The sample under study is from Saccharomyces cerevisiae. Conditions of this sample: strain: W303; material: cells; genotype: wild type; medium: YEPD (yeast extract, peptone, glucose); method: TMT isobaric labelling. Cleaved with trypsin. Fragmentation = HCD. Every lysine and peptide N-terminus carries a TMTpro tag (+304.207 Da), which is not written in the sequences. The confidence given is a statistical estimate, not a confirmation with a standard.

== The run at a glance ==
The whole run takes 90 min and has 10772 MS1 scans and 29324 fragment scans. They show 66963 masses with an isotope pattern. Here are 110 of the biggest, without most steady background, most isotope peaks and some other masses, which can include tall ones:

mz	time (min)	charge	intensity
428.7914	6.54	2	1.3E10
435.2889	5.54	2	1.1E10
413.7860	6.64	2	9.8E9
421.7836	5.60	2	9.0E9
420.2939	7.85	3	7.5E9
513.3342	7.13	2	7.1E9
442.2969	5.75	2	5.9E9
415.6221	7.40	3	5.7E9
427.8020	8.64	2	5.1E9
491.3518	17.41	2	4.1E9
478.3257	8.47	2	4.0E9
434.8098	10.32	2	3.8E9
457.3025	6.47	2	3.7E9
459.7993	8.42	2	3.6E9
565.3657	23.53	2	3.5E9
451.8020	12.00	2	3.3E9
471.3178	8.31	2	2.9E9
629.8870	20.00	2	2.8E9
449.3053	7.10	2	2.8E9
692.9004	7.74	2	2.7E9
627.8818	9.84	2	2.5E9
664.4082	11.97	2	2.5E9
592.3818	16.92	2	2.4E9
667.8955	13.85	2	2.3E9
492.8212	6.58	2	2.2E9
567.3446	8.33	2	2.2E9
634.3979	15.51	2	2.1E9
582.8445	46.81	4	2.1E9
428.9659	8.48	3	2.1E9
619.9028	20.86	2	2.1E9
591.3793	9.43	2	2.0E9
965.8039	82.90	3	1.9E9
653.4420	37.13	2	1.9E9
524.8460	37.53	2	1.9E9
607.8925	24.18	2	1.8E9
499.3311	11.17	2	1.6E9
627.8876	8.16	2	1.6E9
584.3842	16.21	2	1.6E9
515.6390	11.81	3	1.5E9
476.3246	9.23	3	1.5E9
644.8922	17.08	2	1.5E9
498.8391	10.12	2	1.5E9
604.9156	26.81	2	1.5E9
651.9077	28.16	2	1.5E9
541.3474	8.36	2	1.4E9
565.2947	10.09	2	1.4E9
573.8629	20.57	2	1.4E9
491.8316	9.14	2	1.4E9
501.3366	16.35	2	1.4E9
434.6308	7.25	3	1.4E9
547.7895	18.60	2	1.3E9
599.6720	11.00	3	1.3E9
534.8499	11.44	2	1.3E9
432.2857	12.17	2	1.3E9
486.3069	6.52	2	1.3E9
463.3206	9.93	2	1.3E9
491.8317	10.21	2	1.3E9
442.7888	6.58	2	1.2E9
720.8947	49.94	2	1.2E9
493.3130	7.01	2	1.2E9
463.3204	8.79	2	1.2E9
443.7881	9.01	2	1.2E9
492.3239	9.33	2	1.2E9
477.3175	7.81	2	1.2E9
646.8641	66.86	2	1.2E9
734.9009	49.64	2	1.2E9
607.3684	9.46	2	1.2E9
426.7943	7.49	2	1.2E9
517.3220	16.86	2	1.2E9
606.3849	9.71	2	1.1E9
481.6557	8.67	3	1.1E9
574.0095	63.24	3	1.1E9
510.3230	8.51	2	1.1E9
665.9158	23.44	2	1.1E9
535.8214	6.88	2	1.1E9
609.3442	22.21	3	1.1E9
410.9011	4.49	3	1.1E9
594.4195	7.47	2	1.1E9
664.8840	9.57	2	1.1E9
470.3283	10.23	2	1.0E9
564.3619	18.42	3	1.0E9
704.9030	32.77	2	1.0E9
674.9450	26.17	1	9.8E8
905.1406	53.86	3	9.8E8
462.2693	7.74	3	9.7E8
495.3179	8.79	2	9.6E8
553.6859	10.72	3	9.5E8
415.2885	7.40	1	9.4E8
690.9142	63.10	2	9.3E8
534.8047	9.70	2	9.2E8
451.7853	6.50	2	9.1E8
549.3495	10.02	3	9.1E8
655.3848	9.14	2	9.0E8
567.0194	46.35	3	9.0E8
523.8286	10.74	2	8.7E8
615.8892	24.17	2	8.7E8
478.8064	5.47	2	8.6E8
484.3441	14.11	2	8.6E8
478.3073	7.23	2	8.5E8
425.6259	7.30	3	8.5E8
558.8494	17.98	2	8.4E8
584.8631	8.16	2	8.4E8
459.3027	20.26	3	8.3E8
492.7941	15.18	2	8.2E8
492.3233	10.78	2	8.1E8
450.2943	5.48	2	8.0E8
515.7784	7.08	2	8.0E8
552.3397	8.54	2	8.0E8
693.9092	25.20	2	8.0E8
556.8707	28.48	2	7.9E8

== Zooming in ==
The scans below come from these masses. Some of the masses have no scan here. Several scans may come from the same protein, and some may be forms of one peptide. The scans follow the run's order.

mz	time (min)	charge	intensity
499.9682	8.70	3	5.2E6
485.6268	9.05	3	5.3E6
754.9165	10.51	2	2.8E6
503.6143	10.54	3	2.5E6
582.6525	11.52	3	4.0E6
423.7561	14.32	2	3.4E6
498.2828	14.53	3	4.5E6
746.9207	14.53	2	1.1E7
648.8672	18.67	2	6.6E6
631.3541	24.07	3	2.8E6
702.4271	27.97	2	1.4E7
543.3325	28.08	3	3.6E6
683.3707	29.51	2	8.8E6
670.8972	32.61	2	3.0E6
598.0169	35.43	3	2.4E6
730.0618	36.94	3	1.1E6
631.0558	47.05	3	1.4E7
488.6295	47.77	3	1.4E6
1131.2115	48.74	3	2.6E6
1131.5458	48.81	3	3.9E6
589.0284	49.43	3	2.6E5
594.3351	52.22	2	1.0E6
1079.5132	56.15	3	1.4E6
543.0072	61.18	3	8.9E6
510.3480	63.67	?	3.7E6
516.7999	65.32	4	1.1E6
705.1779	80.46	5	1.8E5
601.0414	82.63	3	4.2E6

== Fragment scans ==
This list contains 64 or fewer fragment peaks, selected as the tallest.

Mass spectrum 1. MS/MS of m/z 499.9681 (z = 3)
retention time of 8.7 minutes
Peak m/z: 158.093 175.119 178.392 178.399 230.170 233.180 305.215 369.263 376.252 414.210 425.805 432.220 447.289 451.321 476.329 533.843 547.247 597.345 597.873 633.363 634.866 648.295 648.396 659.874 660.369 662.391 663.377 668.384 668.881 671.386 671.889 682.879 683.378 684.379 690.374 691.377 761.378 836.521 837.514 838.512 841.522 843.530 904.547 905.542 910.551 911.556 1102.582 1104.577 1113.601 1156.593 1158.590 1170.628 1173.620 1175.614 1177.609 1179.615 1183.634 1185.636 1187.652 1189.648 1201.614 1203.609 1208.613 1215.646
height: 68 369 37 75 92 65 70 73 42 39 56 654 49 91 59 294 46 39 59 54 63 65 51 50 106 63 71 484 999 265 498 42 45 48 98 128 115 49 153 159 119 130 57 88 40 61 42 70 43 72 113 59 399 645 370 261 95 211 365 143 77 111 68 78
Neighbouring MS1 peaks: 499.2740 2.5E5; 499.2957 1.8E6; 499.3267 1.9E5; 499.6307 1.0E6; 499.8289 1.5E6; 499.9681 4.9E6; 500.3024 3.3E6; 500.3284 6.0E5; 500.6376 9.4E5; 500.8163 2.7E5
Interpreted peaks: y3 (432.220), y1 (175.119), b4^2+ (533.843), y6 (761.378), b1^2+ (369.263), whole tag (305.215), y1-NH3 (158.093), y5 (648.295), b6^2+ (662.391), b5^2+ (597.873), b3^2+ (476.329), b2^2+ (425.805), y4 (547.247), y3-H2O (414.210)
Best candidate: KLTDQER
Est. probability: 95%
From: Cyclin-dependent kinases regulatory subunit (CKS1, P20486)

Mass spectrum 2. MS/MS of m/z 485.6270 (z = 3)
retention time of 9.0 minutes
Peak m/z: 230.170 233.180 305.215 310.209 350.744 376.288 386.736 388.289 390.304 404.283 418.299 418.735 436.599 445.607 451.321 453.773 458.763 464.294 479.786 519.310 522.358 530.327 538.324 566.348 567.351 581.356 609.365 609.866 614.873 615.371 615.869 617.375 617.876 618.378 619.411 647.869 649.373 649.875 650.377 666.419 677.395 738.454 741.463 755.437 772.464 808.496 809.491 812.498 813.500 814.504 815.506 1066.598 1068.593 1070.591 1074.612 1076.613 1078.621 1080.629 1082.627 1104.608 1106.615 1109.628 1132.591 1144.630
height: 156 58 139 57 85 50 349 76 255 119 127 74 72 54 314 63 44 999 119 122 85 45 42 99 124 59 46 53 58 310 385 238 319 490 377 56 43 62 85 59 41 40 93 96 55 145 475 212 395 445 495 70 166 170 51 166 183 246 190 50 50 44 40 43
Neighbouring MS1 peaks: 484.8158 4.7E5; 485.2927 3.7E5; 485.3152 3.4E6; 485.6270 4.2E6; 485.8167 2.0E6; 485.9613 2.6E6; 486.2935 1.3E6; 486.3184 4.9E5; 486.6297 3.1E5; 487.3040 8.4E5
Interpreted peaks: prec-CH4SO^3+ (464.294), y3 (619.411), y1 (451.321), a1 (390.304), whole tag (305.215), b1 (418.299), y2 (522.358), b4^2+ (418.735), y3^2+ (310.209), b4-CH4SO (772.464)
Best candidate: IM(+15.99)RDPAK
Est. probability: 90%
From: Small ribosomal subunit protein uS3 (RPS3, P05750)

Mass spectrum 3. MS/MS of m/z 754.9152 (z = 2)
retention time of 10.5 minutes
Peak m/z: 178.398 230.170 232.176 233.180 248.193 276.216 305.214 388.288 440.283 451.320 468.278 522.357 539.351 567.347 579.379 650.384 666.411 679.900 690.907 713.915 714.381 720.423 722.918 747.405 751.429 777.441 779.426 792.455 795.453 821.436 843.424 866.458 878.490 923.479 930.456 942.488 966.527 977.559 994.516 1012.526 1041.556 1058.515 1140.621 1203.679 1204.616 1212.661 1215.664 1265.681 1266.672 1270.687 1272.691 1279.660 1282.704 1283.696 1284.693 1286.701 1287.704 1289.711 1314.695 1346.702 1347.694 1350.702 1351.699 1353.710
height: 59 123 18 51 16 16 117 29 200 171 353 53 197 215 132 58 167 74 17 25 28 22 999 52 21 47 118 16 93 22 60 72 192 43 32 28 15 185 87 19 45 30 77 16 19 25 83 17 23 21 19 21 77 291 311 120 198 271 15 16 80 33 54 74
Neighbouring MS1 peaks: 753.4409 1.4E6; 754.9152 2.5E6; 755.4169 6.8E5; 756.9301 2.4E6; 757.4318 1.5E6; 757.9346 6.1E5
Interpreted peaks: prec-CH4SO^2+ (722.918), b1 (468.278), b2 (567.347), a1 (440.283), a2 (539.351), y6-CH4SO (878.490), y7-CH4SO (977.559), y1 (451.320), y4 (666.411), y3 (579.379), b4-CH4SO (779.426), whole tag (305.214), y5 (795.453), b7-CH4SO (994.516), b5-CH4SO (866.458), b4 (843.424), b3-CH4SO (650.384), y2 (522.357), y5-H2O (777.441), y7 (1041.556), b6-CH4SO (923.479), b5 (930.456), b7 (1058.515), b3 (714.381), y6 (942.488)
Best candidate: YVM(+15.99)ESGAK
Est. probability: 99%
From: Small ribosomal subunit protein uS3 (RPS3, P05750)

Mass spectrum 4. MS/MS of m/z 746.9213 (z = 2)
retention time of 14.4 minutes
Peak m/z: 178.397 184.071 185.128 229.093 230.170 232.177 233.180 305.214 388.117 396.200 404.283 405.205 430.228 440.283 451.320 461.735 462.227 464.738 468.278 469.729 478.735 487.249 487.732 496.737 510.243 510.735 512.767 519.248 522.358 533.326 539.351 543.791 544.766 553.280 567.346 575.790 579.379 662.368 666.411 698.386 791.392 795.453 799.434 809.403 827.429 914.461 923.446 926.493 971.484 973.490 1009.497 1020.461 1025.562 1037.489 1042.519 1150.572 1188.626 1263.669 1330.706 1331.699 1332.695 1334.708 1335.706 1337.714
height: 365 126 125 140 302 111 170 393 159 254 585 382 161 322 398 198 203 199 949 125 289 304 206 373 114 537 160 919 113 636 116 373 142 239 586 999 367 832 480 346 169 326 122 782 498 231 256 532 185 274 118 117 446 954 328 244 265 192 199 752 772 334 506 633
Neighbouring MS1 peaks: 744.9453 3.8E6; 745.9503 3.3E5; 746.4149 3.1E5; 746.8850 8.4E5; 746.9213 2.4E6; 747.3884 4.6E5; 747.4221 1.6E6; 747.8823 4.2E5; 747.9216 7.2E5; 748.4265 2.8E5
Against scan 3, the neutral mass is about 15.99 Da lighter. The peaks in common include scan 3's b1, b2, y1, y2, y3, y4 and y5. Moved by the same mass: that scan's b3 to 698.386, b4 to 827.429, b5 to 914.461, b7 to 1042.519, y6 to 926.493.
Interpreted peaks: b1 (468.278), b2 (567.346), y6 (926.493), b4 (827.429), y4 (666.411), y7 (1025.562), y1 (451.320), whole tag (305.214), y3 (579.379), b3 (698.386), b7 (1042.519), y5 (795.453), a1 (440.283), b5 (914.461), b6 (971.484), a4 (799.434), a2 (539.351), y2 (522.358)
Best candidate: YVMESGAK
Est. probability: 99%
From: Small ribosomal subunit protein uS3 (RPS3, P05750)

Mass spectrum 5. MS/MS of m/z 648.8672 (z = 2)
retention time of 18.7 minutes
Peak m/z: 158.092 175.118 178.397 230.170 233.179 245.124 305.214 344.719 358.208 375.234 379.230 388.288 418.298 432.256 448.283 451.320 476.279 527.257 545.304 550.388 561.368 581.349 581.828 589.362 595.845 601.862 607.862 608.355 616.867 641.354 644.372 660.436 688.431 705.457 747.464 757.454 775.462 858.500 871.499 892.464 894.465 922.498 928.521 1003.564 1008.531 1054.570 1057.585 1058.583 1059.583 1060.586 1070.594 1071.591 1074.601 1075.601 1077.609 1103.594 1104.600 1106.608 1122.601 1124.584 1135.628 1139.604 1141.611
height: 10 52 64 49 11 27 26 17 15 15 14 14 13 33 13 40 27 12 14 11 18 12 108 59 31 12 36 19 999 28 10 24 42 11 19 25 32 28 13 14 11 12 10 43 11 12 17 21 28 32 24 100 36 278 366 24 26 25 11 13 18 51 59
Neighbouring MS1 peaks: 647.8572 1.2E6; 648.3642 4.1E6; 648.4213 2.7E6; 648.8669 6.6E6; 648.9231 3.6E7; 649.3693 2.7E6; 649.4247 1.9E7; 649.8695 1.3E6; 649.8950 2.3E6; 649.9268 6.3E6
Interpreted peaks: prec-CH4SO^2+ (616.867), b3 (589.362), y1 (175.118), b4 (688.431), b5 (775.462), b6-CH4SO (858.500), b2 (476.279), y2-NH3 (245.124), whole tag (305.214), b8-H2O (1104.600), b5-H2O (757.454), a4 (660.436), a5 (747.464), a3 (561.368), y3 (375.234), y3-NH3 (358.208), y5-CH4SO (545.304), a2 (448.283), y8-CH4SO (871.499), b6 (922.498), y1-NH3 (158.092), y6-CH4SO (644.372)
Best candidate: GNLVSM(+15.99)LSR
Est. probability: 90%
From: Inosine-5'-monophosphate dehydrogenase 2 (IMD2, P38697) (or a close relative)

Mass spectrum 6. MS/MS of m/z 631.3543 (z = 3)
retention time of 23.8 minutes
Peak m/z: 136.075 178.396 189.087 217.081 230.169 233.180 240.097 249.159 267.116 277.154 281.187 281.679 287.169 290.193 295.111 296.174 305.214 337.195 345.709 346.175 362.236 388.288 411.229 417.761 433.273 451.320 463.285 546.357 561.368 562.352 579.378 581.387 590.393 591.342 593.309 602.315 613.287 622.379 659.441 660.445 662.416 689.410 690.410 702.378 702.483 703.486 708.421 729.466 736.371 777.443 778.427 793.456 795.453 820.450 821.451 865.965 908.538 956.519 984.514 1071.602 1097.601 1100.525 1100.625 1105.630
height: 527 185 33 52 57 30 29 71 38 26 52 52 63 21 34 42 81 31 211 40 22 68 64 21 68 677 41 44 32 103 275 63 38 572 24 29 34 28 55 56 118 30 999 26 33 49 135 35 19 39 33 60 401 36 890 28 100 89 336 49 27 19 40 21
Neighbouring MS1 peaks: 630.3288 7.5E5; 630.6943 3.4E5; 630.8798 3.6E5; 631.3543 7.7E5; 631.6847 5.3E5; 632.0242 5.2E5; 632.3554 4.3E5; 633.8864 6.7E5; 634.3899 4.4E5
Interpreted peaks: b4 (690.410), b5 (821.451), y1 (451.320), b3 (591.342), imm(Y) (136.075), y4 (795.453), b6 (984.514), y2 (579.378), y3-H2O^2+ (345.709), y3 (708.421), a4 (662.416), y2-NH3 (562.352), y5 (908.538), a6 (956.519), whole tag (305.214), YI-CO internal (249.159), a5 (793.456), SE internal (217.081), y2-NH3^2+ (281.679), y6 (1071.602), b2 (463.285), y4-H2O (777.443), MY-CO internal (267.116), MY internal (295.111), SE-CO internal (189.087), y4-NH3 (778.427), y2-H2O (561.368), b7 (1097.601), YI internal (277.154), y7-NH3^2+ (593.309), b1 (362.236), y2^2+ (290.193)
Best candidate: GTQVMYISEQK
Est. probability: 99%
From: LSM complex subunit LSM6 (LSM6, Q06406)

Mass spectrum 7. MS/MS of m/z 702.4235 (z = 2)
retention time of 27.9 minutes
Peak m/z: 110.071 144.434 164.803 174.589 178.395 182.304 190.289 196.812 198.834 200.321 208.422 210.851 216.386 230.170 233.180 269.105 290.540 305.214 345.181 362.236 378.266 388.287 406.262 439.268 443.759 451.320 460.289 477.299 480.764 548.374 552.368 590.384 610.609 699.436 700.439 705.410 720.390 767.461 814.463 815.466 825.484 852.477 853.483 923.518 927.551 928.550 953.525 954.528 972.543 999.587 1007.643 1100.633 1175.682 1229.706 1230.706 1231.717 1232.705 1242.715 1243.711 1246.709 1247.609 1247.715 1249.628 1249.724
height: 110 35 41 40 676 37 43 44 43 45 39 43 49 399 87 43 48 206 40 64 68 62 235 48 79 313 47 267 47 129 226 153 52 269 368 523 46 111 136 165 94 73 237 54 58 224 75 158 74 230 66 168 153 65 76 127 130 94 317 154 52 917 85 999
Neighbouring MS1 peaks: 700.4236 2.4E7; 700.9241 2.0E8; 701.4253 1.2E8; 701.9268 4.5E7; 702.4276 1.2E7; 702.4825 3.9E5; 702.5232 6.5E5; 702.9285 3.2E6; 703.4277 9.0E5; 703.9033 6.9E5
Interpreted peaks: b4 (705.410), y1 (451.320), y3 (699.436), b2 (477.299), b1 (406.262), y2 (552.368), whole tag (305.214), b3 (590.384), y4 (814.463), b6 (953.525), b5 (852.477), a1 (378.266), y5 (927.551)
Best candidate: TALDFTK
Est. probability: 99%
From: Inosine-5'-monophosphate dehydrogenase 2 (IMD2, P38697)

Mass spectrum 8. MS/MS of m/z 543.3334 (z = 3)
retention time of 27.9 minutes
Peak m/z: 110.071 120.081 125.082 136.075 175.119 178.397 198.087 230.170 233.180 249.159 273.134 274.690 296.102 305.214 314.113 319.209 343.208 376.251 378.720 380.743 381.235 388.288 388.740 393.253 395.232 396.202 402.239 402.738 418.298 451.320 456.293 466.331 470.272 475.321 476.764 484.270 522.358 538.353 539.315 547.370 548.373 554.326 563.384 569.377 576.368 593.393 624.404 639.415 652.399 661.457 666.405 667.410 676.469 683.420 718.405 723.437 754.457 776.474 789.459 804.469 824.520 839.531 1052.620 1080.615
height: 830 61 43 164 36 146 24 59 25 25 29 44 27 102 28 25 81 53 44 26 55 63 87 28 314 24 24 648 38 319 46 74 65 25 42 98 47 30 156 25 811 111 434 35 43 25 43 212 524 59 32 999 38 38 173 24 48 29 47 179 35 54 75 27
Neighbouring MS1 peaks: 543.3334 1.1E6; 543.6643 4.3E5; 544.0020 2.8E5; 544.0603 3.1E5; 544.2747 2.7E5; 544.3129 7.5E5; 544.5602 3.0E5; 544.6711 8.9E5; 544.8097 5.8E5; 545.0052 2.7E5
Interpreted peaks: y2 (548.373), y1 (451.320), imm(Y) (136.075), whole tag (305.214), y5^2+ (470.272), y3 (661.457), b1 (376.251), y2^2+ (274.690), b3 (576.368), y4 (824.520)
Best candidate: ATVLN(+0.98)YLPK
Est. probability: 98%
From: Alpha-2-macroglobulin (A2M, Q7SIH1, Bos taurus), a common contaminant

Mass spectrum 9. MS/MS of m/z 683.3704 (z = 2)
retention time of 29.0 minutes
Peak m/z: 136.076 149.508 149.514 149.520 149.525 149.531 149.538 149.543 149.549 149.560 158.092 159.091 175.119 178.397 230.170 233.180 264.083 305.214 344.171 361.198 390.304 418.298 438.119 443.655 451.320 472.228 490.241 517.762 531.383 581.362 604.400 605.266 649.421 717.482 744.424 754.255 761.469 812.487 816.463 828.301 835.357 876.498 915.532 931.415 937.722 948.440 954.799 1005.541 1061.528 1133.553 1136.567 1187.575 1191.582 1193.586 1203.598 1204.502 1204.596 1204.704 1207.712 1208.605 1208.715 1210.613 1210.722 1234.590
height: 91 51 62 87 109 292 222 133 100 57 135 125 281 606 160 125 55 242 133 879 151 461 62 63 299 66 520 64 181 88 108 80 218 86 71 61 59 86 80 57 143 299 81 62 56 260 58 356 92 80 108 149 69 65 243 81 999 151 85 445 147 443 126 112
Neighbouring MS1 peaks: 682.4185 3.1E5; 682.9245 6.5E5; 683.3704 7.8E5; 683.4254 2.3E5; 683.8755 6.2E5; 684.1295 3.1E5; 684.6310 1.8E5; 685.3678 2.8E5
Interpreted peaks: y2 (361.198), y3 (490.241), b1 (418.298), b6 (1005.541), b5 (876.498), y1 (175.119), y7 (948.440), whole tag (305.214), b2 (531.383), a1 (390.304), y6 (835.357), y1-NH3 (158.092), y2-NH3 (344.171), imm(W) (159.091), y4 (605.266), y3-H2O (472.228), y7-NH3 (931.415), b4 (761.469)
Best candidate: ILTEDEWR
Est. probability: 99%
From: Cyclin-dependent kinases regulatory subunit (CKS1, P20486)

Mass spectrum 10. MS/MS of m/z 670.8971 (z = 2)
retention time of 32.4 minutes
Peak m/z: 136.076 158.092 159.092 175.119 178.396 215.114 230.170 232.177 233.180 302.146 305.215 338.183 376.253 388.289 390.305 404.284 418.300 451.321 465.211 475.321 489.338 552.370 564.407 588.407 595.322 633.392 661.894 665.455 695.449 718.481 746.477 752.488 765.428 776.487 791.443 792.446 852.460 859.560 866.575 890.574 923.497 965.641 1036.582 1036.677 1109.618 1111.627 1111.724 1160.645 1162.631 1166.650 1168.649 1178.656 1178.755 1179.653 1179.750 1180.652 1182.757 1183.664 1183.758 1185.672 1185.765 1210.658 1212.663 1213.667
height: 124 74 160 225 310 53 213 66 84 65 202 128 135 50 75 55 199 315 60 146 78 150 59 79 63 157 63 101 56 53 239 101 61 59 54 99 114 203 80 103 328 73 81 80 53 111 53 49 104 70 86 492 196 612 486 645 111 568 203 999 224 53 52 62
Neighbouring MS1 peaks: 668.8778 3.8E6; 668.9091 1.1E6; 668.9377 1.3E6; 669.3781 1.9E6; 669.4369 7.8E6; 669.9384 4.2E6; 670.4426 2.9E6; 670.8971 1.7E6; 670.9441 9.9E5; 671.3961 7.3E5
Interpreted peaks: y9 (923.497), b5 (746.477), y1 (175.119), b6 (859.560), whole tag (305.215), b1 (418.300), b4 (633.392), imm(Y) (136.076), y8 (852.460), b2 (489.338), a1 (390.305), y1-NH3 (158.092), y3-NH3 (302.146), prec-H2O^2+ (661.894), y5 (595.322), y7 (765.428), y4-NH3 (465.211), y2-NH3 (215.114), a5 (718.481)
Best candidate: LASGLLYSGR
Est. probability: 99%
From: LSM complex subunit LSM6 (LSM6, Q06406)

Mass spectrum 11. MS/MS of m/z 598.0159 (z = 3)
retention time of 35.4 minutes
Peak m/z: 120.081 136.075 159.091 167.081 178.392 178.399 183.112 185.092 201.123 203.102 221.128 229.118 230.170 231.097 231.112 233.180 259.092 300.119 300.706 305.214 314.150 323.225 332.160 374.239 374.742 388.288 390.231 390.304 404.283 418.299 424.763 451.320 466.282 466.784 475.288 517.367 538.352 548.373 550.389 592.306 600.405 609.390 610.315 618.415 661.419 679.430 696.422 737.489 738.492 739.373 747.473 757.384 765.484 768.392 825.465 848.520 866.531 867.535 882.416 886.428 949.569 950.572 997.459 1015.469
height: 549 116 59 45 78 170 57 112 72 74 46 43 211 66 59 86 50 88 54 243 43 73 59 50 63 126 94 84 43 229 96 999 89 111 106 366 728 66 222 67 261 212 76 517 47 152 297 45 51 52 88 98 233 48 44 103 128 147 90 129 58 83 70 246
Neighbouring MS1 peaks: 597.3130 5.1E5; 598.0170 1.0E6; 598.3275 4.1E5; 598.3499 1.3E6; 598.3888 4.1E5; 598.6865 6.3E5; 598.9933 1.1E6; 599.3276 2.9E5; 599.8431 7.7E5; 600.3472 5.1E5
Interpreted peaks: y1 (451.320), y2 (538.352), imm(F) (120.081), b3 (618.415), b2 (517.367), y4 (696.422), b3-H2O (600.405), whole tag (305.214), b4 (765.484), b1 (418.299), y3 (609.390), b5 (866.531), TT-H2O internal (185.092), b5-H2O (848.520), b4-H2O (747.473), a1 (390.304), TT internal (203.102), VT internal (201.123), TE internal (231.097), b6-H2O (949.569), VT-H2O internal (183.112), a4 (737.489), y5 (825.465)
Best candidate: LVTFTTESASK
Est. probability: 99%
From: Nucleoporin NUP100/NSP100 (NUP100, Q02629)

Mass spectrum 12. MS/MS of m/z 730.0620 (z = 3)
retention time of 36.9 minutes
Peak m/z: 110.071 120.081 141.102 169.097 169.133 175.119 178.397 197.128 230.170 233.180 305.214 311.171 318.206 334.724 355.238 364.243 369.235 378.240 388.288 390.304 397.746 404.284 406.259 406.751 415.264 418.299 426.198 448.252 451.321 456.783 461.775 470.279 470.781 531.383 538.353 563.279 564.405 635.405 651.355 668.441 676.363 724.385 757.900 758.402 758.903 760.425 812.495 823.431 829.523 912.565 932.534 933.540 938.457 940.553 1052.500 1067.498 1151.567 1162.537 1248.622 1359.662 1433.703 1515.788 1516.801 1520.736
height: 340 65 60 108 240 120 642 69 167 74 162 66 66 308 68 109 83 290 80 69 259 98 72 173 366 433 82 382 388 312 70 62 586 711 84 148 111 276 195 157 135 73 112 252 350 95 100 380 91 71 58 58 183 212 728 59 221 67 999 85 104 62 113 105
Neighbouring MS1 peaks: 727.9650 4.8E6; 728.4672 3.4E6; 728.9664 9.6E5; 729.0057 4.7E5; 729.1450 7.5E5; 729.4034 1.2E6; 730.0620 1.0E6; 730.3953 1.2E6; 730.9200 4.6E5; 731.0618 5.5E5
Interpreted peaks: y11 (1248.622), y9 (1052.500), b2 (531.383), b6^2+ (470.781), b1 (418.299), y4 (448.252), y7 (823.431), imm(H) (110.071), b3^2+ (334.724), b4^2+ (378.240), b5-H2O^2+ (397.746), PV-CO internal (169.133), y10 (1151.567), b6 (940.553), y8 (938.457), b5^2+ (406.751), whole tag (305.214), b3 (668.441), y5 (563.279), y6 (676.363), y1 (175.119), y14 (1520.736), y13 (1433.703), b5 (812.495), y12-NH3 (1359.662), b4-H2O^2+ (369.235), PVND internal (426.198), prec-NH3^3+ (724.385), a6 (912.565), b6-H2O^2+ (461.775), a1 (390.304), PV internal (197.128), PVN internal (311.171), imm(F) (120.081)
Best candidate: LIHSGQPVNDFIDTATR
Est. probability: 99%
From: Small ribosomal subunit protein uS3 (RPS3, P05750)

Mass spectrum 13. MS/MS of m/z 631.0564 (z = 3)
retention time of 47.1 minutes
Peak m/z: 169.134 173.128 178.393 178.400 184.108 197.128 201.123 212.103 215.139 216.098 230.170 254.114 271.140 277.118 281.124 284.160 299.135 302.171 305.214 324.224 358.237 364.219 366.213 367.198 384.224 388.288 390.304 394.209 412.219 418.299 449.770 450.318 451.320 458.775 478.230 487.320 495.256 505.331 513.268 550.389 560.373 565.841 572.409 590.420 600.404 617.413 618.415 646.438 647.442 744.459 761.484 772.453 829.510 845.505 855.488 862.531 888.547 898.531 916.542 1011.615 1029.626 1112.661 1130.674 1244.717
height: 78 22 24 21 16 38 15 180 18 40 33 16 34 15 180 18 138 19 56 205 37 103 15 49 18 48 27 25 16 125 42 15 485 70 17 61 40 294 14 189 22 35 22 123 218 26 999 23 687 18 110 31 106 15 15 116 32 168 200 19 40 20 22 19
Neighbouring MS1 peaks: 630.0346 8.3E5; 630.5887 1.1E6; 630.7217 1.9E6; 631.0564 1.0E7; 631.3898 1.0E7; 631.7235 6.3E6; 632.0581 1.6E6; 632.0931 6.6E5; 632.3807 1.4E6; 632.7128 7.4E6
Interpreted peaks: b3 (618.415), y3 (647.442), y1 (451.320), b2 (505.331), b3-H2O (600.404), y3^2+ (324.224), b6 (916.542), y2 (550.389), PNS-H2O internal (281.124), PN internal (212.103), b6-H2O (898.531), PNS internal (299.135), b1 (418.299), a3 (590.420), y5 (862.531), y4 (761.484), b5 (829.510), PV-CO internal (169.134), b2-H2O (487.320), whole tag (305.214), b7 (1029.626), TN internal (216.098), PV internal (197.128), a6 (888.547), a1 (390.304), b8 (1130.674), SI-CO internal (173.128), b8-H2O (1112.661), b9 (1244.717), SIT internal (302.171), b7-H2O (1011.615), y4-NH3 (744.459), SIT-H2O internal (284.160), IT internal (215.139), SIPN internal (412.219), PN-CO internal (184.108), y5-NH3 (845.505), SI internal (201.123), PNSIT internal (513.268)
Best candidate: ISIPNSITNPVK
Est. probability: 99%
From: Nucleoporin NUP100/NSP100 (NUP100, Q02629)

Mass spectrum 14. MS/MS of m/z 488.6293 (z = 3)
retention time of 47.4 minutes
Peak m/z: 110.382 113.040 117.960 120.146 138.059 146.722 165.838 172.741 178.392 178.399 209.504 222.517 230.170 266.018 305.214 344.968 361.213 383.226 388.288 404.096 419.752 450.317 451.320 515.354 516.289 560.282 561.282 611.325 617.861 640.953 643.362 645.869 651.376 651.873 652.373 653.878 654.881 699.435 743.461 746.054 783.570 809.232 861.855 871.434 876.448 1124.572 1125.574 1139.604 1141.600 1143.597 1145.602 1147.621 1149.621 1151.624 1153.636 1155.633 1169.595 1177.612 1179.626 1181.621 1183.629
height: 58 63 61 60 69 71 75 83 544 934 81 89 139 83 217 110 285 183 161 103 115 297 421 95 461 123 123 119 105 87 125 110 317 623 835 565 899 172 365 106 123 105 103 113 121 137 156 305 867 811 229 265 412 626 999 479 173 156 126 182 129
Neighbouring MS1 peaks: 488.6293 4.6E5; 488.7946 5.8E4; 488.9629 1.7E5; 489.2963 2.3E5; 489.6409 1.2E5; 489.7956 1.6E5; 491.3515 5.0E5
Interpreted peaks: no ion series assigned
Best candidate: none found

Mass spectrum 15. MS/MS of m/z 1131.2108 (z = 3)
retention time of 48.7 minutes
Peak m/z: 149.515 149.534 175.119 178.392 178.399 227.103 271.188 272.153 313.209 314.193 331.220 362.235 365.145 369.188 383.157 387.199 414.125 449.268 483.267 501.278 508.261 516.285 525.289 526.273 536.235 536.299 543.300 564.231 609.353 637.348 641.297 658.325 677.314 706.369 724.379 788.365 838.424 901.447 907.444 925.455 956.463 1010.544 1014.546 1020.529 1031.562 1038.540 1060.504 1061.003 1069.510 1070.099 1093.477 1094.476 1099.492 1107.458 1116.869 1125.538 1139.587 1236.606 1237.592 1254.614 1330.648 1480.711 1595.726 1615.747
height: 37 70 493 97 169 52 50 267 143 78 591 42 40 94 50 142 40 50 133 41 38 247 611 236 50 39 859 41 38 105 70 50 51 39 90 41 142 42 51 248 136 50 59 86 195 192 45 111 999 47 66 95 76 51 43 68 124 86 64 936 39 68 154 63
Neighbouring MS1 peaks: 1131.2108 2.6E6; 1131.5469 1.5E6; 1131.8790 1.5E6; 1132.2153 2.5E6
Interpreted peaks: y18^2+ (1069.510), b10 (1254.614), y4 (543.300), y4-H2O (525.289), y2 (331.220), y1 (175.119), y4^2+ (272.153), b7 (925.455), y8^2+ (516.285), y4-NH3 (526.273), y8 (1031.562), b8 (1038.540), y2-H2O (313.209), b6 (838.424), y16^2+ (956.463), b9 (1139.587), y18-NH3^2+ (1061.003), b4 (637.348), PDR internal (369.188), b5 (724.379), b10-H2O (1236.606), b8-H2O (1020.529), y2-NH3 (314.193), y5-NH3 (641.297), b12 (1480.711), prec-NH3^3+ (1125.538), b10-NH3 (1237.592), PE internal (227.103), PESSYL internal (677.314), b7-H2O (907.444), y5 (658.325), a8 (1010.544), b2 (449.268), y18-H2O^2+ (1060.504), b1 (362.235), y7-NH3 (901.447), PESSY internal (564.231), y6-NH3 (788.365), b5-H2O (706.369), y11-NH3 (1330.648), b3 (536.299), a4 (609.353)
Best candidate: GSSTSNSITDPESSYLNSNDLLFDPDRR
Est. probability: 99%
From: Nucleoporin NUP100/NSP100 (NUP100, Q02629)

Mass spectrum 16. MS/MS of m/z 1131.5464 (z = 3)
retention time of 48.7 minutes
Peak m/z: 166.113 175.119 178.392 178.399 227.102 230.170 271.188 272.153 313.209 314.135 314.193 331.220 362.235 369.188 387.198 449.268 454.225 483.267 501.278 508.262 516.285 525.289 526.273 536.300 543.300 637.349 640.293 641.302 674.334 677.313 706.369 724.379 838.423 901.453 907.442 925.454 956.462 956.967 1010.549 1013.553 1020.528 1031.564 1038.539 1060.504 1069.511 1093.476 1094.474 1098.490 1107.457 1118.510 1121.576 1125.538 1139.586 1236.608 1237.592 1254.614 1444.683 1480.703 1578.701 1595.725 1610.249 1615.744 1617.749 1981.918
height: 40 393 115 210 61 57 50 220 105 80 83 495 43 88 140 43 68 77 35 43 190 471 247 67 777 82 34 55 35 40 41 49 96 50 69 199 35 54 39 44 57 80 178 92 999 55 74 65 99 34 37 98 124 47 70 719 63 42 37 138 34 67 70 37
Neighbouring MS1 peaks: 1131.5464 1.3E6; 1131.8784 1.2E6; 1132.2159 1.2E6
Interpreted peaks: y18^2+ (1069.511), y4 (543.300), b10 (1254.614), y2 (331.220), y4-H2O (525.289), y1 (175.119), y4-NH3 (526.273), y4^2+ (272.153), b7 (925.454), y8^2+ (516.285), b8 (1038.539), b9 (1139.586), y2-H2O (313.209), prec-NH3^3+ (1125.538), b6 (838.423), y18-H2O^2+ (1060.504), PDR internal (369.188), y2-NH3 (314.193), b4 (637.349), y8 (1031.564), TDP internal (314.135), b10-NH3 (1237.592), b7-H2O (907.442), b3 (536.300), y12-NH3 (1444.683), PE internal (227.102), b8-H2O (1020.528), y5-NH3 (641.302), y16^2+ isotope (956.967), y7-NH3 (901.453), b5 (724.379), b10-H2O (1236.608), y8-H2O (1013.553), b1 (362.235), b2 (449.268), b12 (1480.703), b5-H2O (706.369), y2^2+ (166.113), PESSYL internal (677.313), a8 (1010.549), b9-H2O (1121.576), y11^2+ (674.334), y16^2+ (956.462), y19-NH3^2+ (1118.510)
Best candidate: GSSTSNSITDPESSYLNSNDLLFDPDRR isolated at M+1
Est. probability: 99%
From: Nucleoporin NUP100/NSP100 (NUP100, Q02629)

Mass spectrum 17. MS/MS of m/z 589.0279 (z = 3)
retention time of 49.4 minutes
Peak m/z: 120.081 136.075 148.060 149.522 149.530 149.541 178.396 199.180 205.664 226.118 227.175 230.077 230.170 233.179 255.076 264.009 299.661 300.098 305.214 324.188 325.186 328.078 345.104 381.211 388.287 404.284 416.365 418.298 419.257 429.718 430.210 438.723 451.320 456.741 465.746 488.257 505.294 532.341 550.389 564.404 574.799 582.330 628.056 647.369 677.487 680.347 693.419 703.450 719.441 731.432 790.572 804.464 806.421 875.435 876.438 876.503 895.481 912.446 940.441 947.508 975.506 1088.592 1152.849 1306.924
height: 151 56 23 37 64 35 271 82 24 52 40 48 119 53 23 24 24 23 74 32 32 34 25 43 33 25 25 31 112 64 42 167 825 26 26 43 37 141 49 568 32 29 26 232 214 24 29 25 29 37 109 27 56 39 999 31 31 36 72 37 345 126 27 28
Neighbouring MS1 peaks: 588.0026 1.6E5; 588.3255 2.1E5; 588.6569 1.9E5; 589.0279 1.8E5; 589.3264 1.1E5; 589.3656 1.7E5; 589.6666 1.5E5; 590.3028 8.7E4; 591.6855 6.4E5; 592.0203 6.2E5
Interpreted peaks: b5 (876.438), y1 (451.320), y2 (564.404), b6 (975.506), b3 (647.369), y3 (677.487), b2 (532.341), b7 (1088.592), b1 (419.257), y4 (790.572), LL-CO internal (199.180), whole tag (305.214), DN internal (230.077), LL internal (227.175), a6 (947.508), DND internal (345.104)
Best candidate: NLDNDVLLIK
Est. probability: 99%
From: Protein ROD1 (ROD1, Q02805)

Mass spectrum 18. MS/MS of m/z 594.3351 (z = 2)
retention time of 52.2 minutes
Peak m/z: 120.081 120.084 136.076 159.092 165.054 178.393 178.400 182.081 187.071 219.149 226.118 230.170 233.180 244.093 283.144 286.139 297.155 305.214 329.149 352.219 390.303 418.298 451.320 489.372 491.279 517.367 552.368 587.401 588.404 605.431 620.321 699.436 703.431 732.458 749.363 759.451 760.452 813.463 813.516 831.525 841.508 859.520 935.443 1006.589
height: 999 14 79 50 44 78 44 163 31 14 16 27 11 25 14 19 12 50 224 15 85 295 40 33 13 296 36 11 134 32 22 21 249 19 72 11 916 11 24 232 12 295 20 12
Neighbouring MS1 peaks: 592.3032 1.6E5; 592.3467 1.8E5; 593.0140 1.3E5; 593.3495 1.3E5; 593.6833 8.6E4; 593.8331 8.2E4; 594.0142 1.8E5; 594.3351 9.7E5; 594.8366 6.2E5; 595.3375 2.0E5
Interpreted peaks: imm(F) (120.081), b5 (760.452), b2 (517.367), b1 (418.298), b6 (859.520), b4 (703.431), a6 (831.525), y2 (329.149), y1 (182.081), b3 (588.404), a1 (390.303), imm(Y) (136.076), whole tag (305.214), a2 (489.372), AD internal (187.071), ADG internal (244.093), a5 (732.458), VAD internal (286.139), b7 (1006.589), b6-H2O (841.508)
Best candidate: LVADGVFY
Est. probability: 99%
From: Small ribosomal subunit protein uS3 (RPS3, P05750)

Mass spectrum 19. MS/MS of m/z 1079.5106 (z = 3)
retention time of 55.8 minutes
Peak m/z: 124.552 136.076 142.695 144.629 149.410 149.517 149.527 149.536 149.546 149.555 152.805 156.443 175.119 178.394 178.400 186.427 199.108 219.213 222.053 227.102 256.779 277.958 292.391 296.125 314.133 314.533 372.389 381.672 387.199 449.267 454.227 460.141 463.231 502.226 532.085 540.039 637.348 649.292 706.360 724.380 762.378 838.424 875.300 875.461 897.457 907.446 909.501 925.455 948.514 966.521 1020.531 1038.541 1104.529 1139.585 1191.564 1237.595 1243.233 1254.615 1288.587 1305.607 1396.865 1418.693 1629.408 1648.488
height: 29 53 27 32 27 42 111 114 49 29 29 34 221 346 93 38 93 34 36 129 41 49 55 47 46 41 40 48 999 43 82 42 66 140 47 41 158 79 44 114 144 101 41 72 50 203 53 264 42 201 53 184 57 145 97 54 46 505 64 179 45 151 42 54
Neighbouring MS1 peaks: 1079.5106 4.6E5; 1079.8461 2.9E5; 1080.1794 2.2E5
Interpreted peaks: y3 (387.199), b10 (1254.615), b7 (925.455), y1 (175.119), b7-H2O (907.446), b8 (1038.541), y11 (1305.607), b4 (637.348), y12 (1418.693), b9 (1139.585), y6 (762.378), y4 (502.226), PE internal (227.102), b5 (724.380), b6 (838.424), y10 (1191.564), PE-CO internal (199.108), y5 (649.292), y7 (875.461), y11-NH3 (1288.587), y9 (1104.529), b10-NH3 (1237.595), b8-H2O (1020.531), imm(Y) (136.076), a7 (897.457), TDP-H2O internal (296.125), TDP internal (314.133), b2 (449.267)
Best candidate: GSSTSNSITDPESSYLNSNDLLFDPDR isolated at M+1
Est. probability: 99%
From: Nucleoporin NUP100/NSP100 (NUP100, Q02629)

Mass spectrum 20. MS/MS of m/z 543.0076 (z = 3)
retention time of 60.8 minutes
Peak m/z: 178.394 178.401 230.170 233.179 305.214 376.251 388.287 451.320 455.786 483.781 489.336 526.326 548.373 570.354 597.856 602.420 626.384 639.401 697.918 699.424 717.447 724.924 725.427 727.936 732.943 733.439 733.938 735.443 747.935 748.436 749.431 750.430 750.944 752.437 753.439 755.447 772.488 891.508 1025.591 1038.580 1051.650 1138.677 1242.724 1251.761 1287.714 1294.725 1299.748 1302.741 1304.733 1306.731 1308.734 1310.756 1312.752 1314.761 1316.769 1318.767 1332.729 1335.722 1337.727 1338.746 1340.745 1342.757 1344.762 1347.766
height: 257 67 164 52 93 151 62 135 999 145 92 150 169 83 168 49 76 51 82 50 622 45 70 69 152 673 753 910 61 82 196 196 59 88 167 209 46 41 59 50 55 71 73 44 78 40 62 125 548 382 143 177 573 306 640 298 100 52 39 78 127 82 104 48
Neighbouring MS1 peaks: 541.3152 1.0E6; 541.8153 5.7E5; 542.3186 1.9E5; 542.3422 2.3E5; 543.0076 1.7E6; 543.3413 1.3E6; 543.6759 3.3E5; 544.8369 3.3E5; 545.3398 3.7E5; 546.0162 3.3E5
Against scan 8, this peptide measures about 0.98 Da lighter. Recurring here: that scan's b1, y1 and y2.
Interpreted peaks: y2 (548.373), b1 (376.251), y6^2+ (526.326), y1 (451.320), whole tag (305.214), y8^2+ (626.384), y6 (1051.650), y8 (1251.761)
Best candidate: ATVLNYLPK
Est. probability: 90%
From: Alpha-2-macroglobulin (A2M, Q7SIH1, Bos taurus), a common contaminant

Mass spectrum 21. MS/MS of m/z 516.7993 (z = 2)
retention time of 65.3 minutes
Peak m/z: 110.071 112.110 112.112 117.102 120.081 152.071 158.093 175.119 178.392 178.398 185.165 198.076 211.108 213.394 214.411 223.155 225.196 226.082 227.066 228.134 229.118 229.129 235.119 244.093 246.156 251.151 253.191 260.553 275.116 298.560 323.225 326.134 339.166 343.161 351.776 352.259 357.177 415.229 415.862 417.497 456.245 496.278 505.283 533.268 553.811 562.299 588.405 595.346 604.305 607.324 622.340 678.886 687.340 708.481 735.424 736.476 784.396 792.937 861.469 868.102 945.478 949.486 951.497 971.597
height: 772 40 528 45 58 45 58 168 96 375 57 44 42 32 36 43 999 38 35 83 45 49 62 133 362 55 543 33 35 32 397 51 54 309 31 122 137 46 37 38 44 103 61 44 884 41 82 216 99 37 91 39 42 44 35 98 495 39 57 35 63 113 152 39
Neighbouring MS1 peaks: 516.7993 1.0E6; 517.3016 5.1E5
Interpreted peaks: no ion series assigned
Best candidate: no peptide assigned

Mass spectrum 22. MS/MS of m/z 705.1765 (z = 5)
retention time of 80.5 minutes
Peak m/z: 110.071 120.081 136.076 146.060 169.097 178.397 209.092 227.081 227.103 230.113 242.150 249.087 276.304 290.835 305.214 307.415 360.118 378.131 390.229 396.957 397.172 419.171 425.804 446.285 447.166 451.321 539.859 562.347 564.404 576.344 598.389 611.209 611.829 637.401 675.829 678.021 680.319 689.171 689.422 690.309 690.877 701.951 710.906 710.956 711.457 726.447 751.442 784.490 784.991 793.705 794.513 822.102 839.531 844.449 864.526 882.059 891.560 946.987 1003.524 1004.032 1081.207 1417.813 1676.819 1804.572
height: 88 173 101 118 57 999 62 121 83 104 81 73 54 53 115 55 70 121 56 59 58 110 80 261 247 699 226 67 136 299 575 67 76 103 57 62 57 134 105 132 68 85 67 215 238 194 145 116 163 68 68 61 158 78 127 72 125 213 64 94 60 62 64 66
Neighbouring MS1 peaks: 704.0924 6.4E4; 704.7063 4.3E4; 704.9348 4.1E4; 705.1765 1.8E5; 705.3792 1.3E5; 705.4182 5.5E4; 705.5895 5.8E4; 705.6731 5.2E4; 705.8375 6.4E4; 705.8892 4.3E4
Interpreted peaks: no ion series assigned
Best candidate: none found

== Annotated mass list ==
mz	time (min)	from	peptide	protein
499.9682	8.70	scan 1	KLTDQER	CKS1
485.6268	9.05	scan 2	IM(+15.99)RDPAK	RPS3
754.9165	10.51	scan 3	YVM(+15.99)ESGAK	RPS3
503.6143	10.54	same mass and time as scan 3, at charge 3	YVM(+15.99)ESGAK	RPS3
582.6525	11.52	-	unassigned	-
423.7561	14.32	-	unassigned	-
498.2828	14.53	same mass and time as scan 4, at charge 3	YVMESGAK	RPS3
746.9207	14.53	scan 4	YVMESGAK	RPS3
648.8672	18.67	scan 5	GNLVSM(+15.99)LSR	IMD2 (or a close relative)
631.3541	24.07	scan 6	GTQVMYISEQK	LSM6
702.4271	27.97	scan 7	TALDFTK	IMD2
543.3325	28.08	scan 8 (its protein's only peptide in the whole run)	ATVLN(+0.98)YLPK	A2M of Bos taurus, a contaminant (rests on one peptide)
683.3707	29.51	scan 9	ILTEDEWR	CKS1
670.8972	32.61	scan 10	LASGLLYSGR	LSM6
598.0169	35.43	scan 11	LVTFTTESASK	NUP100
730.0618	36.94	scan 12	LIHSGQPVNDFIDTATR	RPS3
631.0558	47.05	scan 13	ISIPNSITNPVK	NUP100
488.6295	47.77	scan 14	unassigned	-
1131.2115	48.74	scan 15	GSSTSNSITDPESSYLNSNDLLFDPDRR	NUP100
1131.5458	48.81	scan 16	GSSTSNSITDPESSYLNSNDLLFDPDRR isolated at M+1	NUP100
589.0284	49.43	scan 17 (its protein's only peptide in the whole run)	NLDNDVLLIK	ROD1 (rests on one peptide)
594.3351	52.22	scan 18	LVADGVFY	RPS3
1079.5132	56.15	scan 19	GSSTSNSITDPESSYLNSNDLLFDPDR isolated at M+1	NUP100
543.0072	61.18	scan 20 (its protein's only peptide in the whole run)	ATVLNYLPK	A2M of Bos taurus, a contaminant (rests on one peptide)
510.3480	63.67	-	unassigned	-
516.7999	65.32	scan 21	unassigned	-
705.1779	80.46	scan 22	unassigned	-
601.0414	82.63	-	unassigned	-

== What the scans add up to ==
- Scans 1 and 9: 2 peptides of Cyclin-dependent kinases regulatory subunit (CKS1, P20486). These scans cover residues 12-18 and 68-75 of its 150 residues.
- Scans 2, 3, 4, 12 and 18: 4 peptides of Small ribosomal subunit protein uS3 (RPS3, P05750). These scans cover residues 11-18, 125-132, 157-173 and 188-194 of its 240 residues.
- Scans 5 and 7: 2 peptides of Inosine-5'-monophosphate dehydrogenase 2 (IMD2, P38697). These scans cover residues 9-15 and 219-227 of its 523 residues. 1 of the peptides could also come from a close relative.
- Scans 6 and 10: 2 peptides of LSM complex subunit LSM6 (LSM6, Q06406). These scans cover residues 28-37 and 75-85 of its 86 residues.
- Scans 11, 13, 15, 16 and 19: 4 peptides of Nucleoporin NUP100/NSP100 (NUP100, Q02629). These scans cover residues 617-628, 679-706 and 734-744 of its 959 residues.